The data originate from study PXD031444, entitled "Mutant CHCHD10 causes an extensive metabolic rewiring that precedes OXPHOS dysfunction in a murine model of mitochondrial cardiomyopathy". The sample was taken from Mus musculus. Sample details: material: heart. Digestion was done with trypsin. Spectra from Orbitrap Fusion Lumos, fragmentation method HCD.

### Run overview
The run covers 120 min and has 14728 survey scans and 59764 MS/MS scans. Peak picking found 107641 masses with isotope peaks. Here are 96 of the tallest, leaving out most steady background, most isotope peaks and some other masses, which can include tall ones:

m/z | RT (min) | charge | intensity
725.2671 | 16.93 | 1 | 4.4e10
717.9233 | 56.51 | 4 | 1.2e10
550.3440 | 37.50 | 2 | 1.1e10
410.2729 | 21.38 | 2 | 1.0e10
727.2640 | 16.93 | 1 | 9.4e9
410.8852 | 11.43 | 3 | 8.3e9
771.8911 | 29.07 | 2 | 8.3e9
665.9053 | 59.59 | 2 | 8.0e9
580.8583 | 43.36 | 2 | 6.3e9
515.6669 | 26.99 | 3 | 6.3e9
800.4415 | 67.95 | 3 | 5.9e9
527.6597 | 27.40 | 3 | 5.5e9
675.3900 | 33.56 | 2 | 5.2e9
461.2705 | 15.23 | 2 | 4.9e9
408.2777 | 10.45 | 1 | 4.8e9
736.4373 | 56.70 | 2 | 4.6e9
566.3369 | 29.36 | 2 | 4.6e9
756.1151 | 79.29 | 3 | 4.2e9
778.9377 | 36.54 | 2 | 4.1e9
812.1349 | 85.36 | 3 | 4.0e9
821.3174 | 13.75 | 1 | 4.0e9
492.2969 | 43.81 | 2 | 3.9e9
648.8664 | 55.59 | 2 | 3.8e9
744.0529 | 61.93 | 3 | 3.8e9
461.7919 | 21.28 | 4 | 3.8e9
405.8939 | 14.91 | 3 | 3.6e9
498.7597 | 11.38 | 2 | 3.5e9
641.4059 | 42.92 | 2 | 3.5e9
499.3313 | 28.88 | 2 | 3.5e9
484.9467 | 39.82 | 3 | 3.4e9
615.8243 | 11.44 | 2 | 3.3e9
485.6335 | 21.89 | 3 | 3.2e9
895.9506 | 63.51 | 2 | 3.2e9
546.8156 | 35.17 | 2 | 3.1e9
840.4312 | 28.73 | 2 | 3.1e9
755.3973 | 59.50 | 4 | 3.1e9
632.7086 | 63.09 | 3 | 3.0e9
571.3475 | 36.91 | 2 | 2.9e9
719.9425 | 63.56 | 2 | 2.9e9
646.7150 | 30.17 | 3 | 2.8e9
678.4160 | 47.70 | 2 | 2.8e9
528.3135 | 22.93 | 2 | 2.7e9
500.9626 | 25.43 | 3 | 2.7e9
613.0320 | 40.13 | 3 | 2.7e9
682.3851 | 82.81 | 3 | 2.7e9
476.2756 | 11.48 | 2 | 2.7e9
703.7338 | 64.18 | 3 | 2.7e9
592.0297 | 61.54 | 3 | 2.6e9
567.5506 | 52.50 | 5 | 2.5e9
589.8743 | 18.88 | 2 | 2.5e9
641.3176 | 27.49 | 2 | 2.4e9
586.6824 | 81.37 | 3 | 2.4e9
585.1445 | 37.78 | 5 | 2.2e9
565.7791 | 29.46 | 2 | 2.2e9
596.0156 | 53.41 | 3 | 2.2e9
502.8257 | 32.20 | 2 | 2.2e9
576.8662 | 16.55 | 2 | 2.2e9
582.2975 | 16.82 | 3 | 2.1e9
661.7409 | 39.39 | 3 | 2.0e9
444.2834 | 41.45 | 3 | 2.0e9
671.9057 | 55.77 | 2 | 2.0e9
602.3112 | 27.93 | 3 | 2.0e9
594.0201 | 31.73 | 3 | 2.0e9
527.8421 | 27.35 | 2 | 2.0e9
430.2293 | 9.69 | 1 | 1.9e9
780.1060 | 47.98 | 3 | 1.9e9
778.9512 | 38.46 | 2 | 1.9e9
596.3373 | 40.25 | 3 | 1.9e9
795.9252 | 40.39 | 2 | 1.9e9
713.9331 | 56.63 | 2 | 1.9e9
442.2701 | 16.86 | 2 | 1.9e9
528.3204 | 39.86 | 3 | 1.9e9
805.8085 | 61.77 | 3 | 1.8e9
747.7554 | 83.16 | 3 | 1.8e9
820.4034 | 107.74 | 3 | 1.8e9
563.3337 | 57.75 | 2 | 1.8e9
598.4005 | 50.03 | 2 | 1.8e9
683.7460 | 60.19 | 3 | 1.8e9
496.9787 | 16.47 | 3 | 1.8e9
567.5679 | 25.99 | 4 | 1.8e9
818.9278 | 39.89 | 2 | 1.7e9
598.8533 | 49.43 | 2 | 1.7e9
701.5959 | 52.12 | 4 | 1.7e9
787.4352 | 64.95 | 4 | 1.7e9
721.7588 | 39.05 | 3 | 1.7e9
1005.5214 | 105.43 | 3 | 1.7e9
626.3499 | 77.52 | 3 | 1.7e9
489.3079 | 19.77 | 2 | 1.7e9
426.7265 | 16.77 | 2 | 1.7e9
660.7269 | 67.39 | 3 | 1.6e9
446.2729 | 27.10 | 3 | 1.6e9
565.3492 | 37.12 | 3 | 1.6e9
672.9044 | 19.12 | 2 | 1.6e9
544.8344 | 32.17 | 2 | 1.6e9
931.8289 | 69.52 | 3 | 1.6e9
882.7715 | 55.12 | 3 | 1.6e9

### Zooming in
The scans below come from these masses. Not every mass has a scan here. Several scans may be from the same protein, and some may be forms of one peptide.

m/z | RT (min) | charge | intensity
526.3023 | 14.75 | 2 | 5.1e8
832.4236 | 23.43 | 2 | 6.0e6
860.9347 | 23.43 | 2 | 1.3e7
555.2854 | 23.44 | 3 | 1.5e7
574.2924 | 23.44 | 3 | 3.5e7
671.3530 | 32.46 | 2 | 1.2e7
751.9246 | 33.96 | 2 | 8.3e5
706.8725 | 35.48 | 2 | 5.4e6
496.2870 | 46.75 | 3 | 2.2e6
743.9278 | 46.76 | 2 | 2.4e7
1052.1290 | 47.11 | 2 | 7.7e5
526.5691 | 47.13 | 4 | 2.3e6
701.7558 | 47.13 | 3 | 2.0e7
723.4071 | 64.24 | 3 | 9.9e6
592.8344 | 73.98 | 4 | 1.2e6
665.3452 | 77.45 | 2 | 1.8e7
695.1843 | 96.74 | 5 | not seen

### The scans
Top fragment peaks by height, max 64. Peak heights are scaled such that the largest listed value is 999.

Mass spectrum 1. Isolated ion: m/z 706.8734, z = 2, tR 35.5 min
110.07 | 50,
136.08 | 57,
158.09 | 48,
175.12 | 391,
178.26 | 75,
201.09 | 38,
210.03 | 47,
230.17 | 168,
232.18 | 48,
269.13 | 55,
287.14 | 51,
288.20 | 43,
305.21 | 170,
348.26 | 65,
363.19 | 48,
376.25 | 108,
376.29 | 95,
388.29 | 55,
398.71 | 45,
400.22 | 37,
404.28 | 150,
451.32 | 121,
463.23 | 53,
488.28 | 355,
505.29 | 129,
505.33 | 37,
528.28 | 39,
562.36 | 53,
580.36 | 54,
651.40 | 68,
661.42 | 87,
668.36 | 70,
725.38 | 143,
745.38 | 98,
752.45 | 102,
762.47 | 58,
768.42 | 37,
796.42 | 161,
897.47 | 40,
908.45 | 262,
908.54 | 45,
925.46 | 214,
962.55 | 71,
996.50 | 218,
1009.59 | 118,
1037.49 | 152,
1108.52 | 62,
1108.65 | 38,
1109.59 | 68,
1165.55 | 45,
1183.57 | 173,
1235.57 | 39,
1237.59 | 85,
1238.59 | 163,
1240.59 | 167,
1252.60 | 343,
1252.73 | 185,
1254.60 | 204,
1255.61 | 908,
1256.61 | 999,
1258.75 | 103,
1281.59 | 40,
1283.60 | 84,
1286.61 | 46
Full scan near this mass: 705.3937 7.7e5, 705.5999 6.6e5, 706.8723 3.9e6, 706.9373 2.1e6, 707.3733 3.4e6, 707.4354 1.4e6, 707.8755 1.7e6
Fragment ions: y_1 +R (175.12); y_4 +ALE (488.28); y_7 +GAE (745.38); y_8 +Y (908.45); y_9 +E (1037.49); b_1 +[+304.2071]-A (376.25); b_2 +E (505.29); b_3 +Y (668.36); b_4 +G (725.38); b_5 +A (796.42); b_6 +E (925.46); b_7 +A (996.50); b_8 +L (1109.59); y_1-NH3 (158.09); y_2-NH3 (287.14); y_3-NH3 (400.22); a_1 (348.26); a_5 (768.42); a_6 (897.47); immonium Y (136.08); tag ion (305.21)
Peptide candidates:
1) [+304.2071]-AEYGAEALER (0.99)

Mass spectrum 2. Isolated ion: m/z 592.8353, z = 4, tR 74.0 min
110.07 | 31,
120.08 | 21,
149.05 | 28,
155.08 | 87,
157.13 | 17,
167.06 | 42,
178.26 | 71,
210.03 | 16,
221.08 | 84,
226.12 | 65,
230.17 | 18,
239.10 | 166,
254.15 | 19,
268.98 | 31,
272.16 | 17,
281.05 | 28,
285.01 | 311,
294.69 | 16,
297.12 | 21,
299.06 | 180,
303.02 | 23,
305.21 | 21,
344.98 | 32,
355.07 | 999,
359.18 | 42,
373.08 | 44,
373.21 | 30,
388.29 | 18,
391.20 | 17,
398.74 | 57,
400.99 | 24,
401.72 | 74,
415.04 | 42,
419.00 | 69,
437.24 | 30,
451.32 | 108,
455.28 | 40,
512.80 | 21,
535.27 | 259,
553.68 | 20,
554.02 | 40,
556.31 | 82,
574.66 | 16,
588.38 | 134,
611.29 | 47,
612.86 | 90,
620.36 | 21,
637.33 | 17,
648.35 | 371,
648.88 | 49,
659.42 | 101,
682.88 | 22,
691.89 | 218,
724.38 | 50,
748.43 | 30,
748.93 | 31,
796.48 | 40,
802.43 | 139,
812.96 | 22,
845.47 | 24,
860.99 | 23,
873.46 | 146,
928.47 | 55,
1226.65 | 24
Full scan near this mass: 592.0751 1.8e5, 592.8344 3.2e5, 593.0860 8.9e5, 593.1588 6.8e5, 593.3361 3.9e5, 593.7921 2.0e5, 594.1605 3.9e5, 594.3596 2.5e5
Fragment ions: y_1 +K[+304.2071] (451.32); y_2 +H (588.38); y_2^2+ (294.69); y_3 +A (659.42); y_4 +H (796.48); y_4^2+ (398.74); y_5^2+ +L (455.28); y_6^2+ +D (512.80); y_7^2+ +S (556.31); y_8^2+ +L (612.86); y_10^2+ +SA (691.89); y_11^2+ +L (748.43); y_14^2+ +PGA (860.99); b_2 +[+304.2071]-DD (535.27); b_3 +L (648.35); b_5 +PG (802.43); b_6 +A (873.46); y_10-H2O^2+ (682.88); a_3 (620.36); a_6 (845.47); int PGA (226.12); int ALS-H2O (254.15); int ALS (272.16); immonium H (110.07); tag ion (305.21); y_11^2+ M+1 (748.93)
Peptide candidates:
1) [+304.2071]-DDLPGALSALSDLHAHK[+304.2071] (0.99)

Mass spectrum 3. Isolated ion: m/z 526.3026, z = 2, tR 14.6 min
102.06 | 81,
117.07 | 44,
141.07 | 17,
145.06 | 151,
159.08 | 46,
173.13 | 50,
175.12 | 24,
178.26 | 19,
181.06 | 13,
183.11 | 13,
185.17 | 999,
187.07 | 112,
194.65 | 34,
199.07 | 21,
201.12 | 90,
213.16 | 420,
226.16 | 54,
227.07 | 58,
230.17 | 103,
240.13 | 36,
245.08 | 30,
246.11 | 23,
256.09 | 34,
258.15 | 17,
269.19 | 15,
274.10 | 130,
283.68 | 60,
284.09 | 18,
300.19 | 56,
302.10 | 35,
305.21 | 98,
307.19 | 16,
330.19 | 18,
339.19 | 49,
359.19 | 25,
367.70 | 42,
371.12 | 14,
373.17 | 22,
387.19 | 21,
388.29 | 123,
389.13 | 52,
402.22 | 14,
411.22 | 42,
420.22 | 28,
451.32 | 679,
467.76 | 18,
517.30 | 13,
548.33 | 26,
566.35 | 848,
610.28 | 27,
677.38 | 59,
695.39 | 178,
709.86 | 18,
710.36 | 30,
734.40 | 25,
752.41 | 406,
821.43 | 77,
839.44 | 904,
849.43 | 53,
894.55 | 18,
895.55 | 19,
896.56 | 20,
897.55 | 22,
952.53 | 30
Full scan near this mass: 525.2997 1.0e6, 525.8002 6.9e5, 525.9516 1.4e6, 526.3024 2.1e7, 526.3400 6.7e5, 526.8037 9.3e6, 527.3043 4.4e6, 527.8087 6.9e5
Fragment ions: y_1 +K[+304.2071] (451.32); y_2 +D (566.35); y_3 +E (695.39); y_4 +G (752.41); y_5 +S (839.44); y_5^2+ (420.22); y_6 +L (952.53); b_2 +VL (213.16); b_3 +S (300.19); y_2-H2O (548.33); y_3-H2O (677.38); y_4-H2O (734.40); y_4-H2O^2+ (367.70); y_5-H2O (821.43); y_5-H2O^2+ (411.22); y_6-H2O^2+ (467.76); a_2 (185.17); precursor-H2O^2+ (517.30); int SG-CO (117.07); int SG (145.06); int GE-CO (159.08); int LS-CO (173.13); int LS-H2O (183.11); int GE (187.07); int LS (201.12); int ED-H2O (227.07); int LSG-H2O (240.13); int ED (245.08); int SGE-H2O (256.09); int LSG (258.15); int SGE (274.10); int GED-H2O (284.09); int GED (302.10); int LSGE (387.19); int SGED (389.13); immonium E (102.06); tag ion (305.21)
Peptide candidates:
1) VLSGEDK[+304.2071] (0.99)

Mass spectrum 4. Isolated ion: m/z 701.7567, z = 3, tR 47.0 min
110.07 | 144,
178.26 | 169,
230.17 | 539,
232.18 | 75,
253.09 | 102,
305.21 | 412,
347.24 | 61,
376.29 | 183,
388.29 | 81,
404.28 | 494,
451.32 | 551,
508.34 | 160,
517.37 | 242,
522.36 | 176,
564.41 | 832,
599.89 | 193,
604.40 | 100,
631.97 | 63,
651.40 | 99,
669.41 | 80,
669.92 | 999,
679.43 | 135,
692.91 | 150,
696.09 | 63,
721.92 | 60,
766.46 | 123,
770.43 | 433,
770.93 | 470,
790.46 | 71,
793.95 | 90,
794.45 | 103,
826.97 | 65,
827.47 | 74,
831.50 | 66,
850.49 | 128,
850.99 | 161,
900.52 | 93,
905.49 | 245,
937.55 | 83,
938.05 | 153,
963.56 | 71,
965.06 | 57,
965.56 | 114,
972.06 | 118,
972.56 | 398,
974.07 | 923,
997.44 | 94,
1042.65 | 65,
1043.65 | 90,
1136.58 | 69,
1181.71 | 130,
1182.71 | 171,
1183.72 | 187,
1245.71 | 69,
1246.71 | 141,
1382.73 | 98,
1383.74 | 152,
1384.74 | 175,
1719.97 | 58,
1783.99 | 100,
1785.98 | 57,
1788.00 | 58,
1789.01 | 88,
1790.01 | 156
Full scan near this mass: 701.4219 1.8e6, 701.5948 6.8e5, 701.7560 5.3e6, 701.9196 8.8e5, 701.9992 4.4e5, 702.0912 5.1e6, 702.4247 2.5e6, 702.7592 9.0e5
Fragment ions: y_1 +K[+304.2071] (451.32); y_2 +I (564.41); y_3 +N[+0.9840] (679.43); y_4 +S (766.46); y_5^2+ +K[+304.2071] (599.89); y_7^2+ +ED (721.92); y_9^2+ +SG (793.95); y_10^2+ +L (850.49); b_1 +[+304.2071]-V (404.28); b_2 +L (517.37); b_3 +S (604.40); b_5 +GE (790.46); b_6 +D (905.49); b_7^2+ +K[+304.2071] (669.41); b_9^2+ +SN[+0.9840] (770.43); b_10^2+ +I (826.97); a_1 (376.29); precursor-NH3^3+ (696.09); tag ion (305.21); b_9^2+ M+1 (770.93); y_9^2+ M+1 (794.45); b_10^2+ M+1 (827.47); y_10^2+ M+1 (850.99)
Peptide candidates:
1) [+304.2071]-VLSGEDK[+304.2071]SN[+0.9840]IK[+304.2071] (0.99)

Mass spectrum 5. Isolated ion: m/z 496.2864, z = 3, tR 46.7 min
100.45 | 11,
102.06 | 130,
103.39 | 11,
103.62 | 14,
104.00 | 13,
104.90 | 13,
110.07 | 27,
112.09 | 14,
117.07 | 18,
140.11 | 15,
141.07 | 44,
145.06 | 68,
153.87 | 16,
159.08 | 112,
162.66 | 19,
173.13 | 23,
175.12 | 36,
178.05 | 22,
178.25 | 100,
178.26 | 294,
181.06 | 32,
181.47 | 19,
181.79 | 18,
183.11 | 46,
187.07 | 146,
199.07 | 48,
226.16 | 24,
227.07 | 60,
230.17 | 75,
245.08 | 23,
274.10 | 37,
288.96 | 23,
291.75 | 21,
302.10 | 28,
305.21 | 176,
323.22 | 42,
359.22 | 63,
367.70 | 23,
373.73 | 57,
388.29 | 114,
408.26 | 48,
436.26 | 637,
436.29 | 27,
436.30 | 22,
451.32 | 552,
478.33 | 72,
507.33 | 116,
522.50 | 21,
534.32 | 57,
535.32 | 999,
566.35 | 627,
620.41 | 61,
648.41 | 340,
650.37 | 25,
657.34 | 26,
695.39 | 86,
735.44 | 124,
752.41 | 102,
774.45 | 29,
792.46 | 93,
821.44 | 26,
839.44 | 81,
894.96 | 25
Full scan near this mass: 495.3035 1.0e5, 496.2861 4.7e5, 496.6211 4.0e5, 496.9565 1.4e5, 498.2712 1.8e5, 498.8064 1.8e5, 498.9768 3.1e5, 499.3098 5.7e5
Against scan 3, this peptide measures about 435.25 Da heavier. The peaks in common include that scan's y_1, y_2, y_3, y_4 and y_5. Shifted by that mass: scan 3's b_2 to 648.41 (b_3 here), b_3 to 735.44 (b_4 here).
Fragment ions: y_1 +K[+304.2071] (451.32); y_1^2+ (226.16); y_2 +D (566.35); y_3 +E (695.39); y_4 +G (752.41); y_5 +S (839.44); b_1 +[+304.2071]-M (436.26); b_2 +V (535.32); b_3 +L (648.41); b_4 +S (735.44); b_5 +G (792.46); y_4-H2O^2+ (367.70); y_5-H2O (821.44); b_5-H2O (774.45); a_1 (408.26); a_2 (507.33); a_3 (620.41); int SG-CO (117.07); int SG (145.06); int GE-CO (159.08); int GE (187.07); int ED-H2O (227.07); int ED (245.08); int SGE (274.10); int GED (302.10); immonium E (102.06); tag ion (305.21)
Peptide candidates:
1) [+304.2071]-MVLSGEDK[+304.2071] (0.99)

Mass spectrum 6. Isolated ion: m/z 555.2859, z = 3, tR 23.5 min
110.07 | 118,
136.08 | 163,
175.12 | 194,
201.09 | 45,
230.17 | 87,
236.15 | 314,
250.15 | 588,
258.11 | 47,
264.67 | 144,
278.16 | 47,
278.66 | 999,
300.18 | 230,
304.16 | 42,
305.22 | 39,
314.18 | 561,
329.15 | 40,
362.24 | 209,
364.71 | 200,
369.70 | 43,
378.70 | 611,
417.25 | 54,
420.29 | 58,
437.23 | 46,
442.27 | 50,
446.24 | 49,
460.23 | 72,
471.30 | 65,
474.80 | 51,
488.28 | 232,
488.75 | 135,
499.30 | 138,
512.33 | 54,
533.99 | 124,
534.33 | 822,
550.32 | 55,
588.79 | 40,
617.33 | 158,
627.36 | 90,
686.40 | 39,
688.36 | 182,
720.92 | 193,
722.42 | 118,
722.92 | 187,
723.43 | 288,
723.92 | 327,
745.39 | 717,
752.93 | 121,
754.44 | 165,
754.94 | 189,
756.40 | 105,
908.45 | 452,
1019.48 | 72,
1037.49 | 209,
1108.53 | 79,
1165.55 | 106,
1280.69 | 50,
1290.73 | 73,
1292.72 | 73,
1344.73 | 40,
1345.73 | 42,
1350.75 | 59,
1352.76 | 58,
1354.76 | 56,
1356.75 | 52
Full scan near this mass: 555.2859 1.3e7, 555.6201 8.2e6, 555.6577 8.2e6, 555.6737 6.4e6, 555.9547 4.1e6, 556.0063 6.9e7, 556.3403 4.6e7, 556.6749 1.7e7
Against scan 1, this peptide measures about 251.10 Da heavier. The peaks in common include scan 1's y_1, y_4, y_7, y_8 and y_9. Shifted by that mass: scan 1's b_1 to 627.36 (b_4 here), b_2 to 756.40 (b_5 here).
Fragment ions: y_1 +R (175.12); y_2 +E (304.16); y_3 +L (417.25); y_4 +A (488.28); y_5 +E (617.33); y_6 +A (688.36); y_7 +G (745.39); y_8 +Y (908.45); y_9 +E (1037.49); y_10 +A (1108.53); y_11 +G (1165.55); b_1 +[+304.2071]-G (362.24); b_2 +H (499.30); b_2^2+ (250.15); b_3^2+ +G (278.66); b_4 +A (627.36); b_4^2+ (314.18); b_5 +E (756.40); b_5^2+ (378.70); b_6^2+ +Y (460.23); b_7^2+ +G (488.75); b_9^2+ +AE (588.79); y_9-H2O (1019.48); b_5-H2O^2+ (369.70); a_2 (471.30); int AE (201.09); int GAE (258.11); int GAEA (329.15); immonium H (110.07); immonium Y (136.08); tag ion (305.22)
Peptide candidates:
1) [+304.2071]-GHGAEYGAEALER (0.99)

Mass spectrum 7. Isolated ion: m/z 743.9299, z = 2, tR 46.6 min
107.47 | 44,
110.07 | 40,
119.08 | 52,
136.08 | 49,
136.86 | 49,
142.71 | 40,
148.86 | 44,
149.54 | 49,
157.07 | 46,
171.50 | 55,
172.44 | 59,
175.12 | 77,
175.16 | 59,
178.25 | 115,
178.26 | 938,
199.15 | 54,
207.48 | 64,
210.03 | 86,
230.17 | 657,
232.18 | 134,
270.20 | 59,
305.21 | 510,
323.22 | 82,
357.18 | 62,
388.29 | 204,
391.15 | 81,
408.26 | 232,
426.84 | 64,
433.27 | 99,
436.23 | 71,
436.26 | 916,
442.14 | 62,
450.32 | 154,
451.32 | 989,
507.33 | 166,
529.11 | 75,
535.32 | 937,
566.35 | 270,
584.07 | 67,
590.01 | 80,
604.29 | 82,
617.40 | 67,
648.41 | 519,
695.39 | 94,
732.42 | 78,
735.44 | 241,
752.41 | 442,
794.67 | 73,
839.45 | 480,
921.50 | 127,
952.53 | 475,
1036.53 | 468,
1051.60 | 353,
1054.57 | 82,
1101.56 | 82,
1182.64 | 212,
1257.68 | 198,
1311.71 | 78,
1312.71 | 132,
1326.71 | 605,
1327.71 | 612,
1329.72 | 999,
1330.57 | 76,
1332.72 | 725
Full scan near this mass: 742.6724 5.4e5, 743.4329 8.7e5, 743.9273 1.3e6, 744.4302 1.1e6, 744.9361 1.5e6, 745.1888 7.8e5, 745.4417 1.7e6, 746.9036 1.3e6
The same neutral mass as scan 5, in a different charge state and at about the same time. Recurring here: scan 5's b_2, b_3, b_4, y_1, y_2, y_3, y_4 and y_5.
Fragment ions: y_1 +K[+304.2071] (451.32); y_2 +D (566.35); y_3 +E (695.39); y_4 +G (752.41); y_5 +S (839.45); y_6 +L (952.53); y_7 +V (1051.60); b_1 +[+304.2071]-M (436.26); b_2 +V (535.32); b_3 +L (648.41); b_4 +S (735.44); b_6 +GE (921.50); b_7 +D (1036.53); a_1 (408.26); a_2 (507.33); tag ion (305.21)
Peptide candidates:
1) [+304.2071]-MVLSGEDK[+304.2071] (0.99)

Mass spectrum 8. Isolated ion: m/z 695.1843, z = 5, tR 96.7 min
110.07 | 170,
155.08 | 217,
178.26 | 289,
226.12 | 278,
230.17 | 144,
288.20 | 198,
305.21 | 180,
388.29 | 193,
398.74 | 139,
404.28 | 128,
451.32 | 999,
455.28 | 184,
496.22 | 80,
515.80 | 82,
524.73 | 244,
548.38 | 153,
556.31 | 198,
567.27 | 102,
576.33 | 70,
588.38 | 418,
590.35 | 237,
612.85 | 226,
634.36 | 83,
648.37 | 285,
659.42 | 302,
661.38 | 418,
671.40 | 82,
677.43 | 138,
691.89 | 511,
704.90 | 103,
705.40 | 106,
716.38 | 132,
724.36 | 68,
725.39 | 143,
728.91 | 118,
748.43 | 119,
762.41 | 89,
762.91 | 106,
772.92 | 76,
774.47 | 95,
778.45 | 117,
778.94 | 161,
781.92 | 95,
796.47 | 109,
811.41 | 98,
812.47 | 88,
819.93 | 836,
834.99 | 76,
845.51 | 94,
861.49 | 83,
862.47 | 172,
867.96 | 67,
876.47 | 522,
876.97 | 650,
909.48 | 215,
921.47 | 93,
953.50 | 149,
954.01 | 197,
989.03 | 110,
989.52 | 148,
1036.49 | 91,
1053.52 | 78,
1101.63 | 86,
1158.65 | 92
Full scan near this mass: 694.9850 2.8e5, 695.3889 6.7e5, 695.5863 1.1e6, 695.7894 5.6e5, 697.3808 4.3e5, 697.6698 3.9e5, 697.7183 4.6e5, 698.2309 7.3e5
Relative to scan 2, this peptide measures about 1103.57 Da heavier. The peaks in common include that scan's y_3, y_4, y_4^2+, y_5^2+, y_7^2+, y_8^2+, y_10^2+ and y_11^2+.
Fragment ions: y_1 +K[+304.2071] (451.32); y_2 +H (588.38); y_3 +A (659.42); y_4 +H (796.47); y_4^2+ (398.74); y_5^2+ +L (455.28); y_7^2+ +SD (556.31); y_8^2+ +L (612.85); y_9^2+ +A (648.37); y_10^2+ +S (691.89); y_11^2+ +L (748.43); b_1 +[+304.2071]-V (404.28); b_3 +AD (590.35); b_4 +A (661.38); b_5 +L (774.47); b_6 +A (845.51); b_9 +NAA (1101.63); b_10 +G (1158.65); b_12^2+ +HL (704.90); b_13^2+ +D (762.41); b_14^2+ +D (819.93); b_15^2+ +L (876.47); b_17^2+ +PG (953.50); b_18^2+ +A (989.03); b_14-NH3^2+ (811.41); b_15-NH3^2+ (867.96); int PG (155.08); int PGA (226.12); immonium H (110.07); tag ion (305.21); b_12^2+ M+1 (705.40); b_13^2+ M+1 (762.91); b_15^2+ M+1 (876.97); b_17^2+ M+1 (954.01); b_18^2+ M+1 (989.52)
Peptide candidates:
1) [+304.2071]-VADALANAAGHLDDLPGALSALSDLHAHK[+304.2071] (0.99)

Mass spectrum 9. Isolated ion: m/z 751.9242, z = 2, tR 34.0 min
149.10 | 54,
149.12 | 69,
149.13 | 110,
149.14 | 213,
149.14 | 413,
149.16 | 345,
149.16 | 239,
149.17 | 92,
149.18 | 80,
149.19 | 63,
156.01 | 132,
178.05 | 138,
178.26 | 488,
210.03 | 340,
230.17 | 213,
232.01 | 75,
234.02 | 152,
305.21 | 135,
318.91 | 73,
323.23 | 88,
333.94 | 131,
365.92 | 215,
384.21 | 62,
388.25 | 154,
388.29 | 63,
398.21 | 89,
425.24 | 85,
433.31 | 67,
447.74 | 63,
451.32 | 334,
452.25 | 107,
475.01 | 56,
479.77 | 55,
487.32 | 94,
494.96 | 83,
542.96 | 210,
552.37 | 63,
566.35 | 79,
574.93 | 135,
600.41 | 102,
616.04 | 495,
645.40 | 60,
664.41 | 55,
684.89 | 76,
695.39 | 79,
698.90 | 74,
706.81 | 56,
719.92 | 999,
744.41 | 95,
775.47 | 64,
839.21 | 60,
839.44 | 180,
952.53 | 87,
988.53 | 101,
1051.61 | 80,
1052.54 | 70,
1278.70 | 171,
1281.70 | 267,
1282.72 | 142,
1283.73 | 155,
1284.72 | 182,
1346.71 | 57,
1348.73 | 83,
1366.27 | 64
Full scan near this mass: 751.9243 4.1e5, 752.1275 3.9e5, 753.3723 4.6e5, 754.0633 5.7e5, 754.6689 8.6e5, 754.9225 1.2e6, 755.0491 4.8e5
Compared with scan 7, this peptide measures about 15.99 Da heavier. Shared peaks include scan 7's y_1, y_2, y_3, y_5, y_6 and y_7. Shifted by that mass: scan 7's b_1 to 452.25, b_3 to 664.41, b_7 to 1052.54.
Fragment ions: y_1 +K[+304.2071] (451.32); y_2 +D (566.35); y_3 +E (695.39); y_5 +SG (839.44); y_6 +L (952.53); y_7 +V (1051.61); b_1 +[+304.2071]-M[+15.9949] (452.25); b_3 +VL (664.41); b_7 (1052.54); y_1-H2O (433.31); b_2-CH4SO (487.32); b_3-CH4SO (600.41); b_7-CH4SO (988.53); precursor-CH4SO^2+ (719.92); tag ion (305.21)
Peptide candidates:
1) [+304.2071]-M[+15.9949]VLSGEDK[+304.2071] (0.90)

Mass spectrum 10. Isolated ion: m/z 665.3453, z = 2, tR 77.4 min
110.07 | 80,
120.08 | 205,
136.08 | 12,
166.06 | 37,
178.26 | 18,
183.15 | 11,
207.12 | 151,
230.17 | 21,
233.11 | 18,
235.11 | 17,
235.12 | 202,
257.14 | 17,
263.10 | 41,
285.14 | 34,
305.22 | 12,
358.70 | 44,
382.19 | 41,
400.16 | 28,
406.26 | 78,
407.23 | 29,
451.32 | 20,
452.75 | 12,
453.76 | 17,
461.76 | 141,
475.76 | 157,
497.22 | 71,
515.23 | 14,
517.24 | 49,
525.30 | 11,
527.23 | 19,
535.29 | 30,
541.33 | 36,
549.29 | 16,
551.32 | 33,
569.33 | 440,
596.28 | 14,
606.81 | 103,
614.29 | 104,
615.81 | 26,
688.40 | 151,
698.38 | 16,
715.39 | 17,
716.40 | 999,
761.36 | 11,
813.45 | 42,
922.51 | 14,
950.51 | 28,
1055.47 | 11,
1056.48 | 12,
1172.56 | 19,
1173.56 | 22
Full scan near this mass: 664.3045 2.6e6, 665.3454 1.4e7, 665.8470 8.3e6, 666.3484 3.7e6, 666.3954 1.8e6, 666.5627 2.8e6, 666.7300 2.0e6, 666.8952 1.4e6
Fragment ions: y_2 +DV (233.11); y_4 +HF (517.24); y_5 +P (614.29); y_6 +F (761.36); b_1 +[+304.2071]-T (406.26); b_2 +Y (569.33); b_3 +F (716.40); b_4 +P (813.45); b_5 +H (950.51); b_5^2+ (475.76); b_6^2+ +F (549.29); b_7^2+ +D (606.81); y_5-H2O (596.28); b_2-H2O (551.32); b_3-H2O (698.38); a_2 (541.33); a_3 (688.40); a_5 (922.51); int PH-CO (207.12); int FD-CO (235.11); int PH (235.12); int HF-CO (257.14); int FD (263.10); int HF (285.14); int FPH (382.19); int HFD (400.16); int PHFD (497.22); immonium H (110.07); immonium F (120.08); immonium Y (136.08); tag ion (305.22)
Peptide candidates:
1) [+304.2071]-TYFPHFDV (0.99)

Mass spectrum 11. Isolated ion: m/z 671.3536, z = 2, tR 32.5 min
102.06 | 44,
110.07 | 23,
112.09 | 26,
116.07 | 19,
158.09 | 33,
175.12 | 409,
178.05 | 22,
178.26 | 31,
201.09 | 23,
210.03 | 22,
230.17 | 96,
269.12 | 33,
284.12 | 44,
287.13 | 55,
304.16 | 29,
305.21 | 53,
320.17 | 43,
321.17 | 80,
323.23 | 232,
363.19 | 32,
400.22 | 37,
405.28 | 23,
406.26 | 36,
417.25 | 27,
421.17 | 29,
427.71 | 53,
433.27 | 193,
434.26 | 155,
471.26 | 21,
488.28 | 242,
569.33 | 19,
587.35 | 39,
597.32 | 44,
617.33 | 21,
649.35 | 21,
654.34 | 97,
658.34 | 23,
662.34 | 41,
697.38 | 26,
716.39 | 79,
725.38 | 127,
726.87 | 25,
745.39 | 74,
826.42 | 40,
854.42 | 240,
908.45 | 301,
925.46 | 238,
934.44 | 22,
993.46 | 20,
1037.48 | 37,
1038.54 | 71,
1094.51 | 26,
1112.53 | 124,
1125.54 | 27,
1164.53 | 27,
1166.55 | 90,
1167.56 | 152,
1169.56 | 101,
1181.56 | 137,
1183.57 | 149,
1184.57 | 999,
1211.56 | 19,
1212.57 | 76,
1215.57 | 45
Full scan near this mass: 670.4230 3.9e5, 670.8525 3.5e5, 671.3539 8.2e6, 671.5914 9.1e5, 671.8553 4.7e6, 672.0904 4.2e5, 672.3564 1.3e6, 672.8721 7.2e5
Against scan 1, the neutral mass is about 71.04 Da lighter. Shared peaks include scan 1's y_1, y_4, y_7 and y_8. Moved by the same mass: that scan's b_2 to 434.26 (b_1 here), b_3 to 597.32 (b_2 here), b_4 to 654.34 (b_3 here), b_5 to 725.38 (b_4 here), b_6 to 854.42 (b_5 here).
Fragment ions: y_1 +R (175.12); y_2 +E (304.16); y_3 +L (417.25); y_4 +A (488.28); y_5 +E (617.33); y_7 +GA (745.39); y_8 +Y (908.45); b_1 +[+304.2071]-E (434.26); b_2 +Y (597.32); b_3 +G (654.34); b_4 +A (725.38); b_5 +E (854.42); b_6 +A (925.46); b_7 +L (1038.54); y_1-NH3 (158.09); y_2-NH3 (287.13); y_3-NH3 (400.22); y_4-NH3 (471.26); a_1 (406.26); a_2 (569.33); a_4 (697.38); a_5 (826.42); precursor-H2O^2+ (662.34); int AE (201.09); int YGAE (421.17); immonium E (102.06); immonium R-NH3 (112.09); tag ion (305.21)
Peptide candidates:
1) [+304.2071]-EYGAEALER (0.99)

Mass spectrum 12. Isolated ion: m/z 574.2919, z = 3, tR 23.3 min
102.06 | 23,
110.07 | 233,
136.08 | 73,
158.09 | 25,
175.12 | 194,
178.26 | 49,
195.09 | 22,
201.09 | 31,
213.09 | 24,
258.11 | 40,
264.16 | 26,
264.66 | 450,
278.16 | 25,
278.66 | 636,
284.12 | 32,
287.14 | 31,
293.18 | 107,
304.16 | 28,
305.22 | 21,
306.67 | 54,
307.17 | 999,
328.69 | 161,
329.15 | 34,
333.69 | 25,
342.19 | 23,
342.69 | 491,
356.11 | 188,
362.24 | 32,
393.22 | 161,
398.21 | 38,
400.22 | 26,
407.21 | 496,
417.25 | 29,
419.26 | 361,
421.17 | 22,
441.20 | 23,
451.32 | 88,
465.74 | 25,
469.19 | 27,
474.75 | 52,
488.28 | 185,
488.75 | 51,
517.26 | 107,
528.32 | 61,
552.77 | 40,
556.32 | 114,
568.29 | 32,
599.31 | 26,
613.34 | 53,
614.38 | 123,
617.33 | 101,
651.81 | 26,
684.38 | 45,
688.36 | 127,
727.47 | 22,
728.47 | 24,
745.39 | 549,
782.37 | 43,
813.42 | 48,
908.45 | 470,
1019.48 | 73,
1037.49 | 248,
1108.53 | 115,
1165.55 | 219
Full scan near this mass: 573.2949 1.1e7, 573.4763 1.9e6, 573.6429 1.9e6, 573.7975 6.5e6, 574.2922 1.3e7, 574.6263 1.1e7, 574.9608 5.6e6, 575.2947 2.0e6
Compared with scan 6, this peptide measures about 57.02 Da heavier. The two peak together, so the shorter may have broken off the longer in the ion source. Shared peaks include scan 6's y_4, y_5, y_6, y_7, y_8, y_9, y_10 and y_11. Moved by the same mass, divided by the ion's charge: that scan's b_2 to 556.32 (b_3 here), b_2^2+ to 278.66 (b_3^2+ here), b_3^2+ to 307.17 (b_4^2+ here), b_4 to 684.38 (b_5 here), b_4^2+ to 342.69 (b_5^2+ here).
Fragment ions: y_1 +R (175.12); y_2 +E (304.16); y_3 +L (417.25); y_4 +A (488.28); y_5 +E (617.33); y_6 +A (688.36); y_7 +G (745.39); y_8 +Y (908.45); y_9 +E (1037.49); y_10 +A (1108.53); y_11 +G (1165.55); y_12^2+ +H (651.81); b_1 +[+304.2071]-G (362.24); b_2 +G (419.26); b_3 +H (556.32); b_3^2+ (278.66); b_4 +G (613.34); b_4^2+ (307.17); b_5 +A (684.38); b_5^2+ (342.69); b_6 +E (813.42); b_6^2+ (407.21); b_7^2+ +Y (488.75); b_8^2+ +G (517.26); b_9^2+ +A (552.77); y_1-NH3 (158.09); y_2-NH3 (287.14); y_3-NH3 (400.22); y_5-H2O (599.31); y_9-H2O (1019.48); b_5-H2O^2+ (333.69); b_6-H2O^2+ (398.21); a_3 (528.32); precursor-H2O^3+ (568.29); int GH (195.09); int AE (201.09); int GAE (258.11); int GAEA (329.15); int GAEY (421.17); immonium E (102.06); immonium H (110.07); immonium Y (136.08); tag ion (305.22)
Peptide candidates:
1) [+304.2071]-GGHGAEYGAEALER (0.99)

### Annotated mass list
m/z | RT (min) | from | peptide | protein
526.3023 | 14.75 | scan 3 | VLSGEDK[+304.2071] | Hba (or a close relative)
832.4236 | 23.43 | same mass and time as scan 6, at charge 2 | [+304.2071]-GHGAEYGAEALER | Hba (or a close relative)
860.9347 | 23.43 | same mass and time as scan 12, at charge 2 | [+304.2071]-GGHGAEYGAEALER | Hba (or a close relative)
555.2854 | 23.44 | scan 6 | [+304.2071]-GHGAEYGAEALER | Hba (or a close relative)
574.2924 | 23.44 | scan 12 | [+304.2071]-GGHGAEYGAEALER | Hba (or a close relative)
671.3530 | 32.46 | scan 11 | [+304.2071]-EYGAEALER | Hba (or a close relative)
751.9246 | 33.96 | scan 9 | [+304.2071]-M[+15.9949]VLSGEDK[+304.2071] | Hba (or a close relative)
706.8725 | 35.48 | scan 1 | [+304.2071]-AEYGAEALER | Hba (or a close relative)
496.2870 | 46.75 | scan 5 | [+304.2071]-MVLSGEDK[+304.2071] | Hba (or a close relative)
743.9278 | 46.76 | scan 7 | [+304.2071]-MVLSGEDK[+304.2071] | Hba (or a close relative)
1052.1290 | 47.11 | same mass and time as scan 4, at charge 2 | [+304.2071]-VLSGEDK[+304.2071]SN[+0.9840]IK[+304.2071] | Hba (or a close relative)
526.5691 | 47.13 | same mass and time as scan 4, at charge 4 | [+304.2071]-VLSGEDK[+304.2071]SN[+0.9840]IK[+304.2071] | Hba (or a close relative)
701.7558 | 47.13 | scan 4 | [+304.2071]-VLSGEDK[+304.2071]SN[+0.9840]IK[+304.2071] | Hba (or a close relative)
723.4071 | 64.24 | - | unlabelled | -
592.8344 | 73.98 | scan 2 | [+304.2071]-DDLPGALSALSDLHAHK[+304.2071] | Hba (or a close relative)
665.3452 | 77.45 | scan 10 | [+304.2071]-TYFPHFDV | Hba (or a close relative)
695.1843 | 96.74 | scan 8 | [+304.2071]-VADALANAAGHLDDLPGALSALSDLHAHK[+304.2071] | a variant or close relative of Hba

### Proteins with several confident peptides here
- Scans 1, 2, 3, 4, 5, 6, 7, 8, 9, 10, 11 and 12: 10 peptides of Hemoglobin subunit alpha (Hba, P01942) or of its close relatives.